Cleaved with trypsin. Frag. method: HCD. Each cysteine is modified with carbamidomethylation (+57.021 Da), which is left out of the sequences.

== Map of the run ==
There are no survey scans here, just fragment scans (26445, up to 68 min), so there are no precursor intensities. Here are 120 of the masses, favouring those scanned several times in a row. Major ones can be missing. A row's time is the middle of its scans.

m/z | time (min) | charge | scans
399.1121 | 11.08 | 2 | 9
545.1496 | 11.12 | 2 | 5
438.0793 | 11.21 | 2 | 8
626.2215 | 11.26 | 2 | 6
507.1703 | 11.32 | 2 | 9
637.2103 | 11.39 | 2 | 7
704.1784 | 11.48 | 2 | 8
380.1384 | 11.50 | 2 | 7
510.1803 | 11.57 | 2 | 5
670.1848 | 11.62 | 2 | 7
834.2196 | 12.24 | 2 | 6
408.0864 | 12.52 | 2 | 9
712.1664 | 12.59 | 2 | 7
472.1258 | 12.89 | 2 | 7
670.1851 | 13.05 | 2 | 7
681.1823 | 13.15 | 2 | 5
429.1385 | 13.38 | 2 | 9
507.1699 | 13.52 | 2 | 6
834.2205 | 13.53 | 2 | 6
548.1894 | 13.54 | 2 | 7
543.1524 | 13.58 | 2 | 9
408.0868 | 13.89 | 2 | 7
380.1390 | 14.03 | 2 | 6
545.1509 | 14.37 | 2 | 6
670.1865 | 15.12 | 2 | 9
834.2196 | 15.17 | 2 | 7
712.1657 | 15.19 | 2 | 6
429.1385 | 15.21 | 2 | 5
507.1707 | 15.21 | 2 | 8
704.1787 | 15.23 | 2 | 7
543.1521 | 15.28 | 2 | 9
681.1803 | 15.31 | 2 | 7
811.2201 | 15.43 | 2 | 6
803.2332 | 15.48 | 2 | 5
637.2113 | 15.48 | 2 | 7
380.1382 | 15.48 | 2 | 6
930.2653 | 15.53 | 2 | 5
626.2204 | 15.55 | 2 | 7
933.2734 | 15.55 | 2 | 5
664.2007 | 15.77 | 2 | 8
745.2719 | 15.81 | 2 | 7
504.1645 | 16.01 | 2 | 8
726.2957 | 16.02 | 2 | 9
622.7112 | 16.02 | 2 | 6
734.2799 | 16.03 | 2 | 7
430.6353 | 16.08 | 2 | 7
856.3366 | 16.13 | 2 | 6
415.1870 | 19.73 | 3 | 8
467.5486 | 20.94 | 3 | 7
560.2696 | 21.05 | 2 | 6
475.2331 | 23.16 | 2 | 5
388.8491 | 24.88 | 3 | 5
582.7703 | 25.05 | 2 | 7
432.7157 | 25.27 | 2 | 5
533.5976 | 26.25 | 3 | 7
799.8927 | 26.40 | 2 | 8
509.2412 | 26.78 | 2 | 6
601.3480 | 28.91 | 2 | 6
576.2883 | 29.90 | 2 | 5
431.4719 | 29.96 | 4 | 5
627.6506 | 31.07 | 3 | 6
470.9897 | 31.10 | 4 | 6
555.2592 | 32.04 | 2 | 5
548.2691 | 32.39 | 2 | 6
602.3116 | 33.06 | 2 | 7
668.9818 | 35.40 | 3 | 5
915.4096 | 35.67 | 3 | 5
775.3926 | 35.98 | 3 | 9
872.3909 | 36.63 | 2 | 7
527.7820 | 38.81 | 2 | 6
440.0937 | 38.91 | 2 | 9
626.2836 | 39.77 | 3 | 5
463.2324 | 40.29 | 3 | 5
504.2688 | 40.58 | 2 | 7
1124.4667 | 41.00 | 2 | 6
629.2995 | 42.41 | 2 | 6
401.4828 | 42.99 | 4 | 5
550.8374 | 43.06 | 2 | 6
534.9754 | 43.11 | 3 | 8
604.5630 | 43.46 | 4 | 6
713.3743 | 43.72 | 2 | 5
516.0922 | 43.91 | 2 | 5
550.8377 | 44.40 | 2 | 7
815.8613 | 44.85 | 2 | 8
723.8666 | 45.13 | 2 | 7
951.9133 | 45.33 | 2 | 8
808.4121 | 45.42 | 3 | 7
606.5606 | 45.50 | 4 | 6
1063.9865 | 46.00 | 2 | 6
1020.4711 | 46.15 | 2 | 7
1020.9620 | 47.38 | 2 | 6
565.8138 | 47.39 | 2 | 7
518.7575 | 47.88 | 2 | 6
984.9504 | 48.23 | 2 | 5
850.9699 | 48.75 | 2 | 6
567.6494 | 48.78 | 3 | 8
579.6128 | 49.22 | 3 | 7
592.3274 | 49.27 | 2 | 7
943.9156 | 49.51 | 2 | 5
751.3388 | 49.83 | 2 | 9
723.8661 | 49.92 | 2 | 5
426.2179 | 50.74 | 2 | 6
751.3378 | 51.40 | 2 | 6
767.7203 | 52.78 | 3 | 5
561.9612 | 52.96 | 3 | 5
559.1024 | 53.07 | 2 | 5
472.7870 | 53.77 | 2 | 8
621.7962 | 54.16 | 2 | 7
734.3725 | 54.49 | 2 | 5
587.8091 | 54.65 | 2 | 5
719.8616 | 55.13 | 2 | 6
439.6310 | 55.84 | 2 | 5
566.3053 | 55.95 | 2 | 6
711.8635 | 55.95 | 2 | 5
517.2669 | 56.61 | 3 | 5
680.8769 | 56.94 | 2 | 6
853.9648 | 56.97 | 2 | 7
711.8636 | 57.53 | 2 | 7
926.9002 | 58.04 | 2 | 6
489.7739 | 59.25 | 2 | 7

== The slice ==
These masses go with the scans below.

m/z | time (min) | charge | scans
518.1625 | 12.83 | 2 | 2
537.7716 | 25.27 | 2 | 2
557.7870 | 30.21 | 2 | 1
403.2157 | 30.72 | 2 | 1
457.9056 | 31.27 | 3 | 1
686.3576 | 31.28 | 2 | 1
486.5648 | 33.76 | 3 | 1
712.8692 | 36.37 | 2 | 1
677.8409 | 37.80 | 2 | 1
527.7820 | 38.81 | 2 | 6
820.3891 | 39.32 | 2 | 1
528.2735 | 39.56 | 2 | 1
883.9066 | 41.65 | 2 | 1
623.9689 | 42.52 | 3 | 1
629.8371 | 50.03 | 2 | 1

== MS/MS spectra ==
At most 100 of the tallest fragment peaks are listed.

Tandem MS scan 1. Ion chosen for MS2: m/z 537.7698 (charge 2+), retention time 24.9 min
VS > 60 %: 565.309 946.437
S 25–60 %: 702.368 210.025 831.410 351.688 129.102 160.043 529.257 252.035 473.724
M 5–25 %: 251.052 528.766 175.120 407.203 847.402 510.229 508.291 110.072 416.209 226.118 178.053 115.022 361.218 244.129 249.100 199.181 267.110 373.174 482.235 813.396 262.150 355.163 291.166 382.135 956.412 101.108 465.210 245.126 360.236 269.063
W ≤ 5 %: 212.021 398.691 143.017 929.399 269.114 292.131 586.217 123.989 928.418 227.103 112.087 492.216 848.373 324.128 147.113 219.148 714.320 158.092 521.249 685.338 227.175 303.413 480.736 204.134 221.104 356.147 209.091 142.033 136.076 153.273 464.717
Top hit: KDEHGFVSR
Confidence in the match: 99%
What each peak is:
m/z 101.108: a1
m/z 110.072: Imm-H
m/z 112.087: Imm-R-NH3
m/z 158.092: y1-NH3
m/z 175.120: y1
m/z 226.118: b2-H2O
m/z 227.103: b2-NH3
m/z 244.129: b2
m/z 245.126: y2-NH3
m/z 249.100: int. EH-H2O
m/z 262.150: y2
m/z 267.110: int. EH
m/z 324.128: int. EHG
m/z 351.688: y6(2+)
m/z 355.163: b3-H2O
m/z 356.147: b3-NH3
m/z 361.218: y3
m/z 373.174: b3
m/z 382.135: int. DEH
m/z 398.691: b7-NH3(2+)
m/z 407.203: b7(2+)
m/z 416.209: y7(2+)
m/z 464.717: y8-H2O(2+)
m/z 465.210: y8-NH3(2+)
m/z 473.724: y8(2+)
m/z 482.235: a4
m/z 492.216: b4-H2O
m/z 508.291: y4
m/z 510.229: b4
m/z 528.766: precursor-H2O(2+)
m/z 529.257: precursor-NH3(2+)
m/z 565.309: y5
m/z 685.338: y6-NH3
m/z 702.368: y6
m/z 714.320: b6
m/z 813.396: b7
m/z 831.410: y7
m/z 928.418: y8-H2O
m/z 929.399: y8-NH3
m/z 946.437: y8

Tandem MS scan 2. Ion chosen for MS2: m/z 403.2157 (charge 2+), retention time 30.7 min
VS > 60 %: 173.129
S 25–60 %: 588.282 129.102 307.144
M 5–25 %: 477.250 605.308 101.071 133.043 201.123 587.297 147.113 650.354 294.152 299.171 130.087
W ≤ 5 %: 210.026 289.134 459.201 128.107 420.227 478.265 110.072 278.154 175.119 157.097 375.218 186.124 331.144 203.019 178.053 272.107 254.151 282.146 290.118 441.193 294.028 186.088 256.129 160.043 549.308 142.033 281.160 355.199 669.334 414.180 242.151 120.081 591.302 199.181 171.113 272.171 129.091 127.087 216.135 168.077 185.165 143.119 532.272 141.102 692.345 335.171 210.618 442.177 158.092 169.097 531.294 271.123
Top hit: SLQGLCK
Confidence in the match: 99%
What each peak is:
m/z 101.071: Imm-Q
m/z 129.102: y1-H2O
m/z 130.087: y1-NH3
m/z 133.043: Imm-C(cam)
m/z 143.119: int. GL-CO
m/z 147.113: y1
m/z 158.092: int. QG-CO
m/z 171.113: int. GL
m/z 173.129: a2
m/z 186.088: int. QG
m/z 201.123: b2
m/z 242.151: int. LQ
m/z 289.134: y2-H2O
m/z 290.118: y2-NH3
m/z 299.171: int. LQG
m/z 307.144: y2
m/z 331.144: int. GLC
m/z 420.227: y3
m/z 459.201: int. QGLC
m/z 477.250: y4
m/z 588.282: y5-NH3
m/z 605.308: y5

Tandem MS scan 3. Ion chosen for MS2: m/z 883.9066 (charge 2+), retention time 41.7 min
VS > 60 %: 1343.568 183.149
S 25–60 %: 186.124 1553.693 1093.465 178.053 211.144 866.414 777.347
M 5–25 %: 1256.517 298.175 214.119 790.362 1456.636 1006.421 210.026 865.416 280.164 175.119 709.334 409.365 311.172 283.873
Top hit: NVPISYSTDEDEIER
Confidence in the match: 99%
What each peak is:
m/z 175.119: y1
m/z 183.149: int. PI-CO
m/z 186.124: a2
m/z 211.144: int. PI
m/z 214.119: b2
m/z 280.164: int. PIS-H2O
m/z 298.175: int. PIS
m/z 311.172: b3
m/z 777.347: y13(2+)
m/z 790.362: y6
m/z 1006.421: y8
m/z 1093.465: y9
m/z 1256.517: y10
m/z 1343.568: y11
m/z 1456.636: y12
m/z 1553.693: y13

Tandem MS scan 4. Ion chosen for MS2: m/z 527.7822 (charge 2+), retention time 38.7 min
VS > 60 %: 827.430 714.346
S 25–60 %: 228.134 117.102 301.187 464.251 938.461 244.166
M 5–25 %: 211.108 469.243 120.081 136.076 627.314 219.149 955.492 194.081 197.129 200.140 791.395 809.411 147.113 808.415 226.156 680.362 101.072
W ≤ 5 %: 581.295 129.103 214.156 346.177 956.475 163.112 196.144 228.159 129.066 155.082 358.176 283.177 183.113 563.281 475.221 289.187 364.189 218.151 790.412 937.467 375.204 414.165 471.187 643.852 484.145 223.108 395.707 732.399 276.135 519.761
Top hit: VQISYYGPK
Confidence in the match: 99%
What each peak is:
m/z 101.072: Imm-Q
m/z 129.103: y1-H2O
m/z 136.076: Imm-Y
m/z 147.113: y1
m/z 155.082: int. GP
m/z 200.140: a2
m/z 211.108: b2-NH3
m/z 226.156: y2-H2O
m/z 228.134: b2
m/z 244.166: y2
m/z 283.177: y3-H2O
m/z 301.187: y3
m/z 346.177: int. ISY-H2O
m/z 364.189: int. ISY
m/z 414.165: int. SYY
m/z 464.251: y4
m/z 469.243: y8-H2O(2+)
m/z 471.187: int. SYYG
m/z 627.314: y5
m/z 714.346: y6
m/z 827.430: y7
m/z 938.461: y8-NH3
m/z 955.492: y8

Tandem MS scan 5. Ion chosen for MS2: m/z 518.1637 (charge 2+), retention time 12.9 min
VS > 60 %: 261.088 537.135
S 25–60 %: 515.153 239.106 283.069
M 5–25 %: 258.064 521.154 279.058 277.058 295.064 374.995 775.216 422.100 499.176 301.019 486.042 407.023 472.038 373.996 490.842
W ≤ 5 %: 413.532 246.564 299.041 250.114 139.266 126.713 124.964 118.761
Top hit: no reliable match

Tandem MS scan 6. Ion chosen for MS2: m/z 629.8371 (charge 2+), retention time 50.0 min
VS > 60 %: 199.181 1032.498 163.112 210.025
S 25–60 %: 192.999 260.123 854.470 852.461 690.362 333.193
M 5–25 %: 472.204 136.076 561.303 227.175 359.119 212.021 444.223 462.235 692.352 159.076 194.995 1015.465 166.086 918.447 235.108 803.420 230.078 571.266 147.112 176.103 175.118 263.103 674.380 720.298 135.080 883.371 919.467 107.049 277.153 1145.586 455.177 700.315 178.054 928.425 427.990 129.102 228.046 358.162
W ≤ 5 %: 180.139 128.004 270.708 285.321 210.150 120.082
Top hit: LINDELVEWK
Confidence in the match: 99%
What each peak is:
m/z 129.102: y1-H2O
m/z 147.112: y1
m/z 199.181: a2
m/z 227.175: b2
m/z 333.193: y2
m/z 358.162: int. DEL
m/z 359.119: int. NDE
m/z 444.223: y3-H2O
m/z 462.235: y3
m/z 472.204: int. INDE
m/z 561.303: y4
m/z 674.380: y5
m/z 803.420: y6
m/z 918.447: y7
m/z 1015.465: y8-NH3
m/z 1032.498: y8
m/z 1145.586: y9

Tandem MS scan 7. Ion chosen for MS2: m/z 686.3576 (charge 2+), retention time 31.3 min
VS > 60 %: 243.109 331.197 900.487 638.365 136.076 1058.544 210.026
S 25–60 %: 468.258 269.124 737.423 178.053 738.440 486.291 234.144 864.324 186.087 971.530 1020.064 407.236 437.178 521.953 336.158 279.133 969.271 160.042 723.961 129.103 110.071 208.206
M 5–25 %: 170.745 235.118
Top hit: ANGASAYVGIHPSK
Confidence in the match: 99%
What each peak is:
m/z 110.071: Imm-H
m/z 129.103: y1-H2O
m/z 136.076: Imm-Y
m/z 186.087: b2
m/z 234.144: y2
m/z 235.118: int. HP
m/z 243.109: b3
m/z 331.197: y3
m/z 407.236: int. VGIH
m/z 468.258: y4
m/z 638.365: y6
m/z 737.423: y7
m/z 900.487: y8
m/z 971.530: y9
m/z 1058.544: y10

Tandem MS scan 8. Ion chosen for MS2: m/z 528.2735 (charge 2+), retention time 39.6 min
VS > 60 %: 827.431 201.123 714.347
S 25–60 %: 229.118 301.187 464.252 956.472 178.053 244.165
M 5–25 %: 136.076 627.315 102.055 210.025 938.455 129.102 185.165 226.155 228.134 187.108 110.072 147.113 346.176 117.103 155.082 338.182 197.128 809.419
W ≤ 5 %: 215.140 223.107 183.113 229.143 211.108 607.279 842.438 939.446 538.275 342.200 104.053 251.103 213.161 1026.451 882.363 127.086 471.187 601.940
Compared with scan 4, the neutral mass is about 0.98 Da heavier. Recurring here: scan 4's y1, y2, y3, y4, y5, y6 and y7. Moved by the same mass: scan 4's b2 to 229.118, y8 to 956.472.
Top hit: VQ[Deamidated]ISYYGPK
Confidence in the match: 99%
What each peak is:
m/z 127.086: int. GP-CO
m/z 129.102: y1-H2O
m/z 136.076: Imm-Y
m/z 147.113: y1
m/z 155.082: int. GP
m/z 201.123: a2
m/z 211.108: b2-H2O
m/z 223.107: int. SY-CO
m/z 226.155: y2-H2O
m/z 229.118: b2
m/z 244.165: y2
m/z 251.103: int. SY
m/z 301.187: y3
m/z 342.200: b3
m/z 464.252: y4
m/z 471.187: int. SYYG
m/z 627.315: y5
m/z 714.347: y6
m/z 809.419: y7-H2O
m/z 827.431: y7
m/z 938.455: y8-H2O
m/z 939.446: y8-NH3
m/z 956.472: y8

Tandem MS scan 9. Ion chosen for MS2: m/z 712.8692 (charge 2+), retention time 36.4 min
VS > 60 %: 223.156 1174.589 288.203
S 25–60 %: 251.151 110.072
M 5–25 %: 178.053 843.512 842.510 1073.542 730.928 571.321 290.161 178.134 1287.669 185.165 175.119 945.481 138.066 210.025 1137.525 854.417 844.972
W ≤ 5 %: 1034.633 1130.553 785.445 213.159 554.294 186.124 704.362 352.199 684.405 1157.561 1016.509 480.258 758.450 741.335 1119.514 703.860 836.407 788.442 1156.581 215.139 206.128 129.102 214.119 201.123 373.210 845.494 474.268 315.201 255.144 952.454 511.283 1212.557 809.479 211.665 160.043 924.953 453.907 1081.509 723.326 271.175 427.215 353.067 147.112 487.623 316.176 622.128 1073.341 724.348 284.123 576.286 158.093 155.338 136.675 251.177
Top hit: HITGACTLPADLR
Confidence in the match: 99%
What each peak is:
m/z 110.072: Imm-H
m/z 158.093: y1-NH3
m/z 175.119: y1
m/z 215.139: int. IT
m/z 223.156: a2
m/z 251.151: b2
m/z 271.175: y2-NH3
m/z 284.123: int. PAD
m/z 288.203: y2
m/z 352.199: b3
m/z 474.268: y4
m/z 480.258: b5
m/z 554.294: y5-NH3
m/z 571.321: y5
m/z 684.405: y6
m/z 703.860: precursor-H2O(2+)
m/z 704.362: precursor-NH3(2+)
m/z 723.326: b7-H2O
m/z 741.335: b7
m/z 785.445: y7
m/z 836.407: b8-H2O
m/z 854.417: b8
m/z 945.481: y8
m/z 1016.509: y9
m/z 1073.542: y10
m/z 1119.514: b11-H2O
m/z 1137.525: b11
m/z 1156.581: y11-H2O
m/z 1157.561: y11-NH3
m/z 1174.589: y11
m/z 1287.669: y12

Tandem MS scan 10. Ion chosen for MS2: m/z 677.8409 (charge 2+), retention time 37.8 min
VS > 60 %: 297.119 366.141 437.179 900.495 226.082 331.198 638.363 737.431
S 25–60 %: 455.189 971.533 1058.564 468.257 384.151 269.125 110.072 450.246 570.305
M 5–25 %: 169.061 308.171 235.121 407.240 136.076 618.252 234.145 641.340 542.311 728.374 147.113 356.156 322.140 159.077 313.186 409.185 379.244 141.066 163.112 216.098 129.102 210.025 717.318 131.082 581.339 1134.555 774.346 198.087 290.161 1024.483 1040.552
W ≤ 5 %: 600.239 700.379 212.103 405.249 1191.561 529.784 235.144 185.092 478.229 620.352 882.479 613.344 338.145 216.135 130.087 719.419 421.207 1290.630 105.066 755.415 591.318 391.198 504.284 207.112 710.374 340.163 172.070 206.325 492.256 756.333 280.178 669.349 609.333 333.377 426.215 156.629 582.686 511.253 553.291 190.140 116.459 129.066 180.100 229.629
Against scan 7, this peptide measures about 17.03 Da lighter. The peaks in common include scan 7's y2, y3, y4, y6, y7, y8, y9 and y10. Moved by the same mass: scan 7's b3 to 226.082.
Top hit: AN[Ammonia-loss]GASAYVGIHPSK
Confidence in the match: 75%
What each peak is:
m/z 110.072: Imm-H
m/z 129.066: int. GA
m/z 129.102: y1-H2O
m/z 130.087: y1-NH3
m/z 131.082: int. AS-CO
m/z 136.076: Imm-Y
m/z 141.066: a2
m/z 147.113: y1
m/z 159.077: int. AS
m/z 169.061: b2
m/z 185.092: int. PS
m/z 198.087: a3
m/z 216.098: int. GAS
m/z 216.135: y2-H2O
m/z 226.082: b3
m/z 234.145: y2
m/z 235.121: int. HP
m/z 269.125: a4
m/z 297.119: b4
m/z 308.171: int. GIH
m/z 313.186: y3-H2O
m/z 322.140: int. SAY
m/z 331.198: y3
m/z 356.156: a5
m/z 366.141: b5-H2O
m/z 384.151: b5
m/z 391.198: int. AYVG
m/z 407.240: int. VGIH
m/z 421.207: int. SAYV
m/z 437.179: b6-H2O
m/z 450.246: y4-H2O
m/z 455.189: b6
m/z 468.257: y4
m/z 529.784: y10(2+)
m/z 581.339: y5
m/z 600.239: b7-H2O
m/z 618.252: b7
m/z 620.352: y6-H2O
m/z 638.363: y6
m/z 717.318: b8
m/z 719.419: y7-H2O
m/z 737.431: y7
m/z 756.333: b9-H2O
m/z 774.346: b9
m/z 882.479: y8-H2O
m/z 900.495: y8
m/z 971.533: y9
m/z 1024.483: b11
m/z 1040.552: y10-H2O
m/z 1058.564: y10

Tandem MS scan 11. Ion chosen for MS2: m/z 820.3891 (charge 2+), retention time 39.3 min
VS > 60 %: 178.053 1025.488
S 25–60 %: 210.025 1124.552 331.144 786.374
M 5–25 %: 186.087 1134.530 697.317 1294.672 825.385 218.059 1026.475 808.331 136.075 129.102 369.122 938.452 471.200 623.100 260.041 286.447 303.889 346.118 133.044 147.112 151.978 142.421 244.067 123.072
Top hit: GQCGIVSLQGNEYSK
Confidence in the match: 99%
What each peak is:
m/z 129.102: y1-H2O
m/z 133.044: Imm-C(cam)
m/z 136.075: Imm-Y
m/z 147.112: y1
m/z 186.087: b2
m/z 331.144: int. CGI
m/z 346.118: b3
m/z 697.317: y6
m/z 825.385: y7
m/z 938.452: y8
m/z 1025.488: y9
m/z 1124.552: y10
m/z 1294.672: y12

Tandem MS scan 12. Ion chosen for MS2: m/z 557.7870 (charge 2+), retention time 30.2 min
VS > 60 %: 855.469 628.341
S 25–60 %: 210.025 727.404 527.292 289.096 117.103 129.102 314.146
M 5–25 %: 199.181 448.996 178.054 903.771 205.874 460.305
Top hit: VCGAVTPPSAR
Confidence in the match: 90%
What each peak is:
m/z 289.096: int. CGA
m/z 527.292: y5
m/z 628.341: y6
m/z 727.404: y7
m/z 855.469: y9

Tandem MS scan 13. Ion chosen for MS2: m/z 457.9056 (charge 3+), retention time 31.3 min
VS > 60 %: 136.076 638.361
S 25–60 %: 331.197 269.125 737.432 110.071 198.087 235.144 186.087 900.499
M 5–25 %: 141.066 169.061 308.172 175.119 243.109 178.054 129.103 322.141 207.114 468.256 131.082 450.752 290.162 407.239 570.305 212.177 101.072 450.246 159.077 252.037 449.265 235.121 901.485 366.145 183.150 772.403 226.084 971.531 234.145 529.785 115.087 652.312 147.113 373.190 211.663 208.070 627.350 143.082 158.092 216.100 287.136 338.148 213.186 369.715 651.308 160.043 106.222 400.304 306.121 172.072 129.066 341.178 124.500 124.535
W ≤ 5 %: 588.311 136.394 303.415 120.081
Same neutral mass as scan 7, at another charge and at about the same time. The peaks in common include scan 7's b3, y2, y3, y4, y6, y7, y8 and y9.
Top hit: ANGASAYVGIHPSK
Confidence in the match: 99%
What each peak is:
m/z 101.072: int. GA-CO
m/z 110.071: Imm-H
m/z 129.066: int. GA
m/z 129.103: y1-H2O
m/z 131.082: int. AS-CO
m/z 136.076: Imm-Y
m/z 141.066: int. AS-H2O
m/z 147.113: y1
m/z 158.092: a2
m/z 159.077: int. AS
m/z 169.061: b2-NH3
m/z 172.072: int. NG
m/z 186.087: b2
m/z 198.087: int. GAS-H2O
m/z 216.100: int. GAS
m/z 226.084: b3-NH3
m/z 234.145: y2
m/z 235.121: int. HP
m/z 243.109: b3
m/z 287.136: int. GASA
m/z 308.172: int. GIH
m/z 322.141: int. SAY
m/z 331.197: y3
m/z 407.239: int. VGIH
m/z 450.246: y4-H2O
m/z 450.752: y8(2+)
m/z 468.256: y4
m/z 529.785: y10(2+)
m/z 638.361: y6
m/z 737.432: y7
m/z 900.499: y8
m/z 971.531: y9

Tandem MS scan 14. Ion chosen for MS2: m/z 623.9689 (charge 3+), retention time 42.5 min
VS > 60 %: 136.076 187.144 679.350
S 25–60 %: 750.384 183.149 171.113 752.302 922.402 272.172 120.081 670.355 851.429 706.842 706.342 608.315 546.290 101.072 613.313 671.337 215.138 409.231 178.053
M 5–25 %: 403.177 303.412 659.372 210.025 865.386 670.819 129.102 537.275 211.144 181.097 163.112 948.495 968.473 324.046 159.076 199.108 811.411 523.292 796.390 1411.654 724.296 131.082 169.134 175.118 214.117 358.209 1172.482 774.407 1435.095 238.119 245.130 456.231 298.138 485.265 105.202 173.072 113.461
Top hit: MRN[Deamidated]GYELGPTAAANFTR
Confidence in the match: 95%
What each peak is:
m/z 120.081: Imm-F
m/z 136.076: Imm-Y
m/z 175.118: y1
m/z 214.117: int. AAA
m/z 403.177: b3
m/z 537.275: y4
m/z 608.315: y5
m/z 679.350: y6
m/z 750.384: y7
m/z 752.302: b6
m/z 851.429: y8
m/z 865.386: b7
m/z 922.402: b8
m/z 948.495: y9

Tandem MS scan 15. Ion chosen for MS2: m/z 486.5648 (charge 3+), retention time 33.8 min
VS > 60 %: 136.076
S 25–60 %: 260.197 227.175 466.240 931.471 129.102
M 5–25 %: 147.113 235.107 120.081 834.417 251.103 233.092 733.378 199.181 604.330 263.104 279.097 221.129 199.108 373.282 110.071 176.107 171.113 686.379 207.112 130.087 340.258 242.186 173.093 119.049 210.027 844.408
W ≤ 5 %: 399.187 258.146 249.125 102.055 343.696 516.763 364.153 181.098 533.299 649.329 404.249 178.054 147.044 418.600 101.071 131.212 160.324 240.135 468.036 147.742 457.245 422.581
Top hit: YDFTPTEAEKEK
Confidence in the match: 99%
What each peak is:
m/z 102.055: Imm-E
m/z 120.081: Imm-F
m/z 129.102: y1-H2O
m/z 130.087: y1-NH3
m/z 136.076: Imm-Y
m/z 147.113: y1
m/z 171.113: int. TP-CO
m/z 181.098: int. TP-H2O
m/z 199.108: int. TP
m/z 221.129: int. FT-CO
m/z 235.107: int. DF-CO
m/z 249.125: int. FT
m/z 251.103: a2
m/z 258.146: y2-H2O
m/z 263.104: int. DF
m/z 279.097: b2
m/z 364.153: int. DFT
m/z 399.187: int. PTEA
m/z 404.249: y3
m/z 466.240: y8(2+)
m/z 516.763: y9(2+)
m/z 604.330: y5
m/z 733.378: y6
m/z 834.417: y7
m/z 931.471: y8

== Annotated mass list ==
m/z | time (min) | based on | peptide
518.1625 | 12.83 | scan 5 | unassigned
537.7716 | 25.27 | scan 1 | KDEHGFVSR
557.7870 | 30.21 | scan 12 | VCGAVTPPSAR
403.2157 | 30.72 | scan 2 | SLQGLCK
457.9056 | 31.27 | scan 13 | ANGASAYVGIHPSK
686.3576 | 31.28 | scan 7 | ANGASAYVGIHPSK
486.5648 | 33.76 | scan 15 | YDFTPTEAEKEK
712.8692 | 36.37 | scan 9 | HITGACTLPADLR
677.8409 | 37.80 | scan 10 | AN[Ammonia-loss]GASAYVGIHPSK (uncertain)
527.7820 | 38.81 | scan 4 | VQISYYGPK
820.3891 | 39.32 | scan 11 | GQCGIVSLQGNEYSK
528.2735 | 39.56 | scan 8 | VQ[Deamidated]ISYYGPK
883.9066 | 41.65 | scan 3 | NVPISYSTDEDEIER
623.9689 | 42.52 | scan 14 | MRN[Deamidated]GYELGPTAAANFTR
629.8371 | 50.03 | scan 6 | LINDELVEWK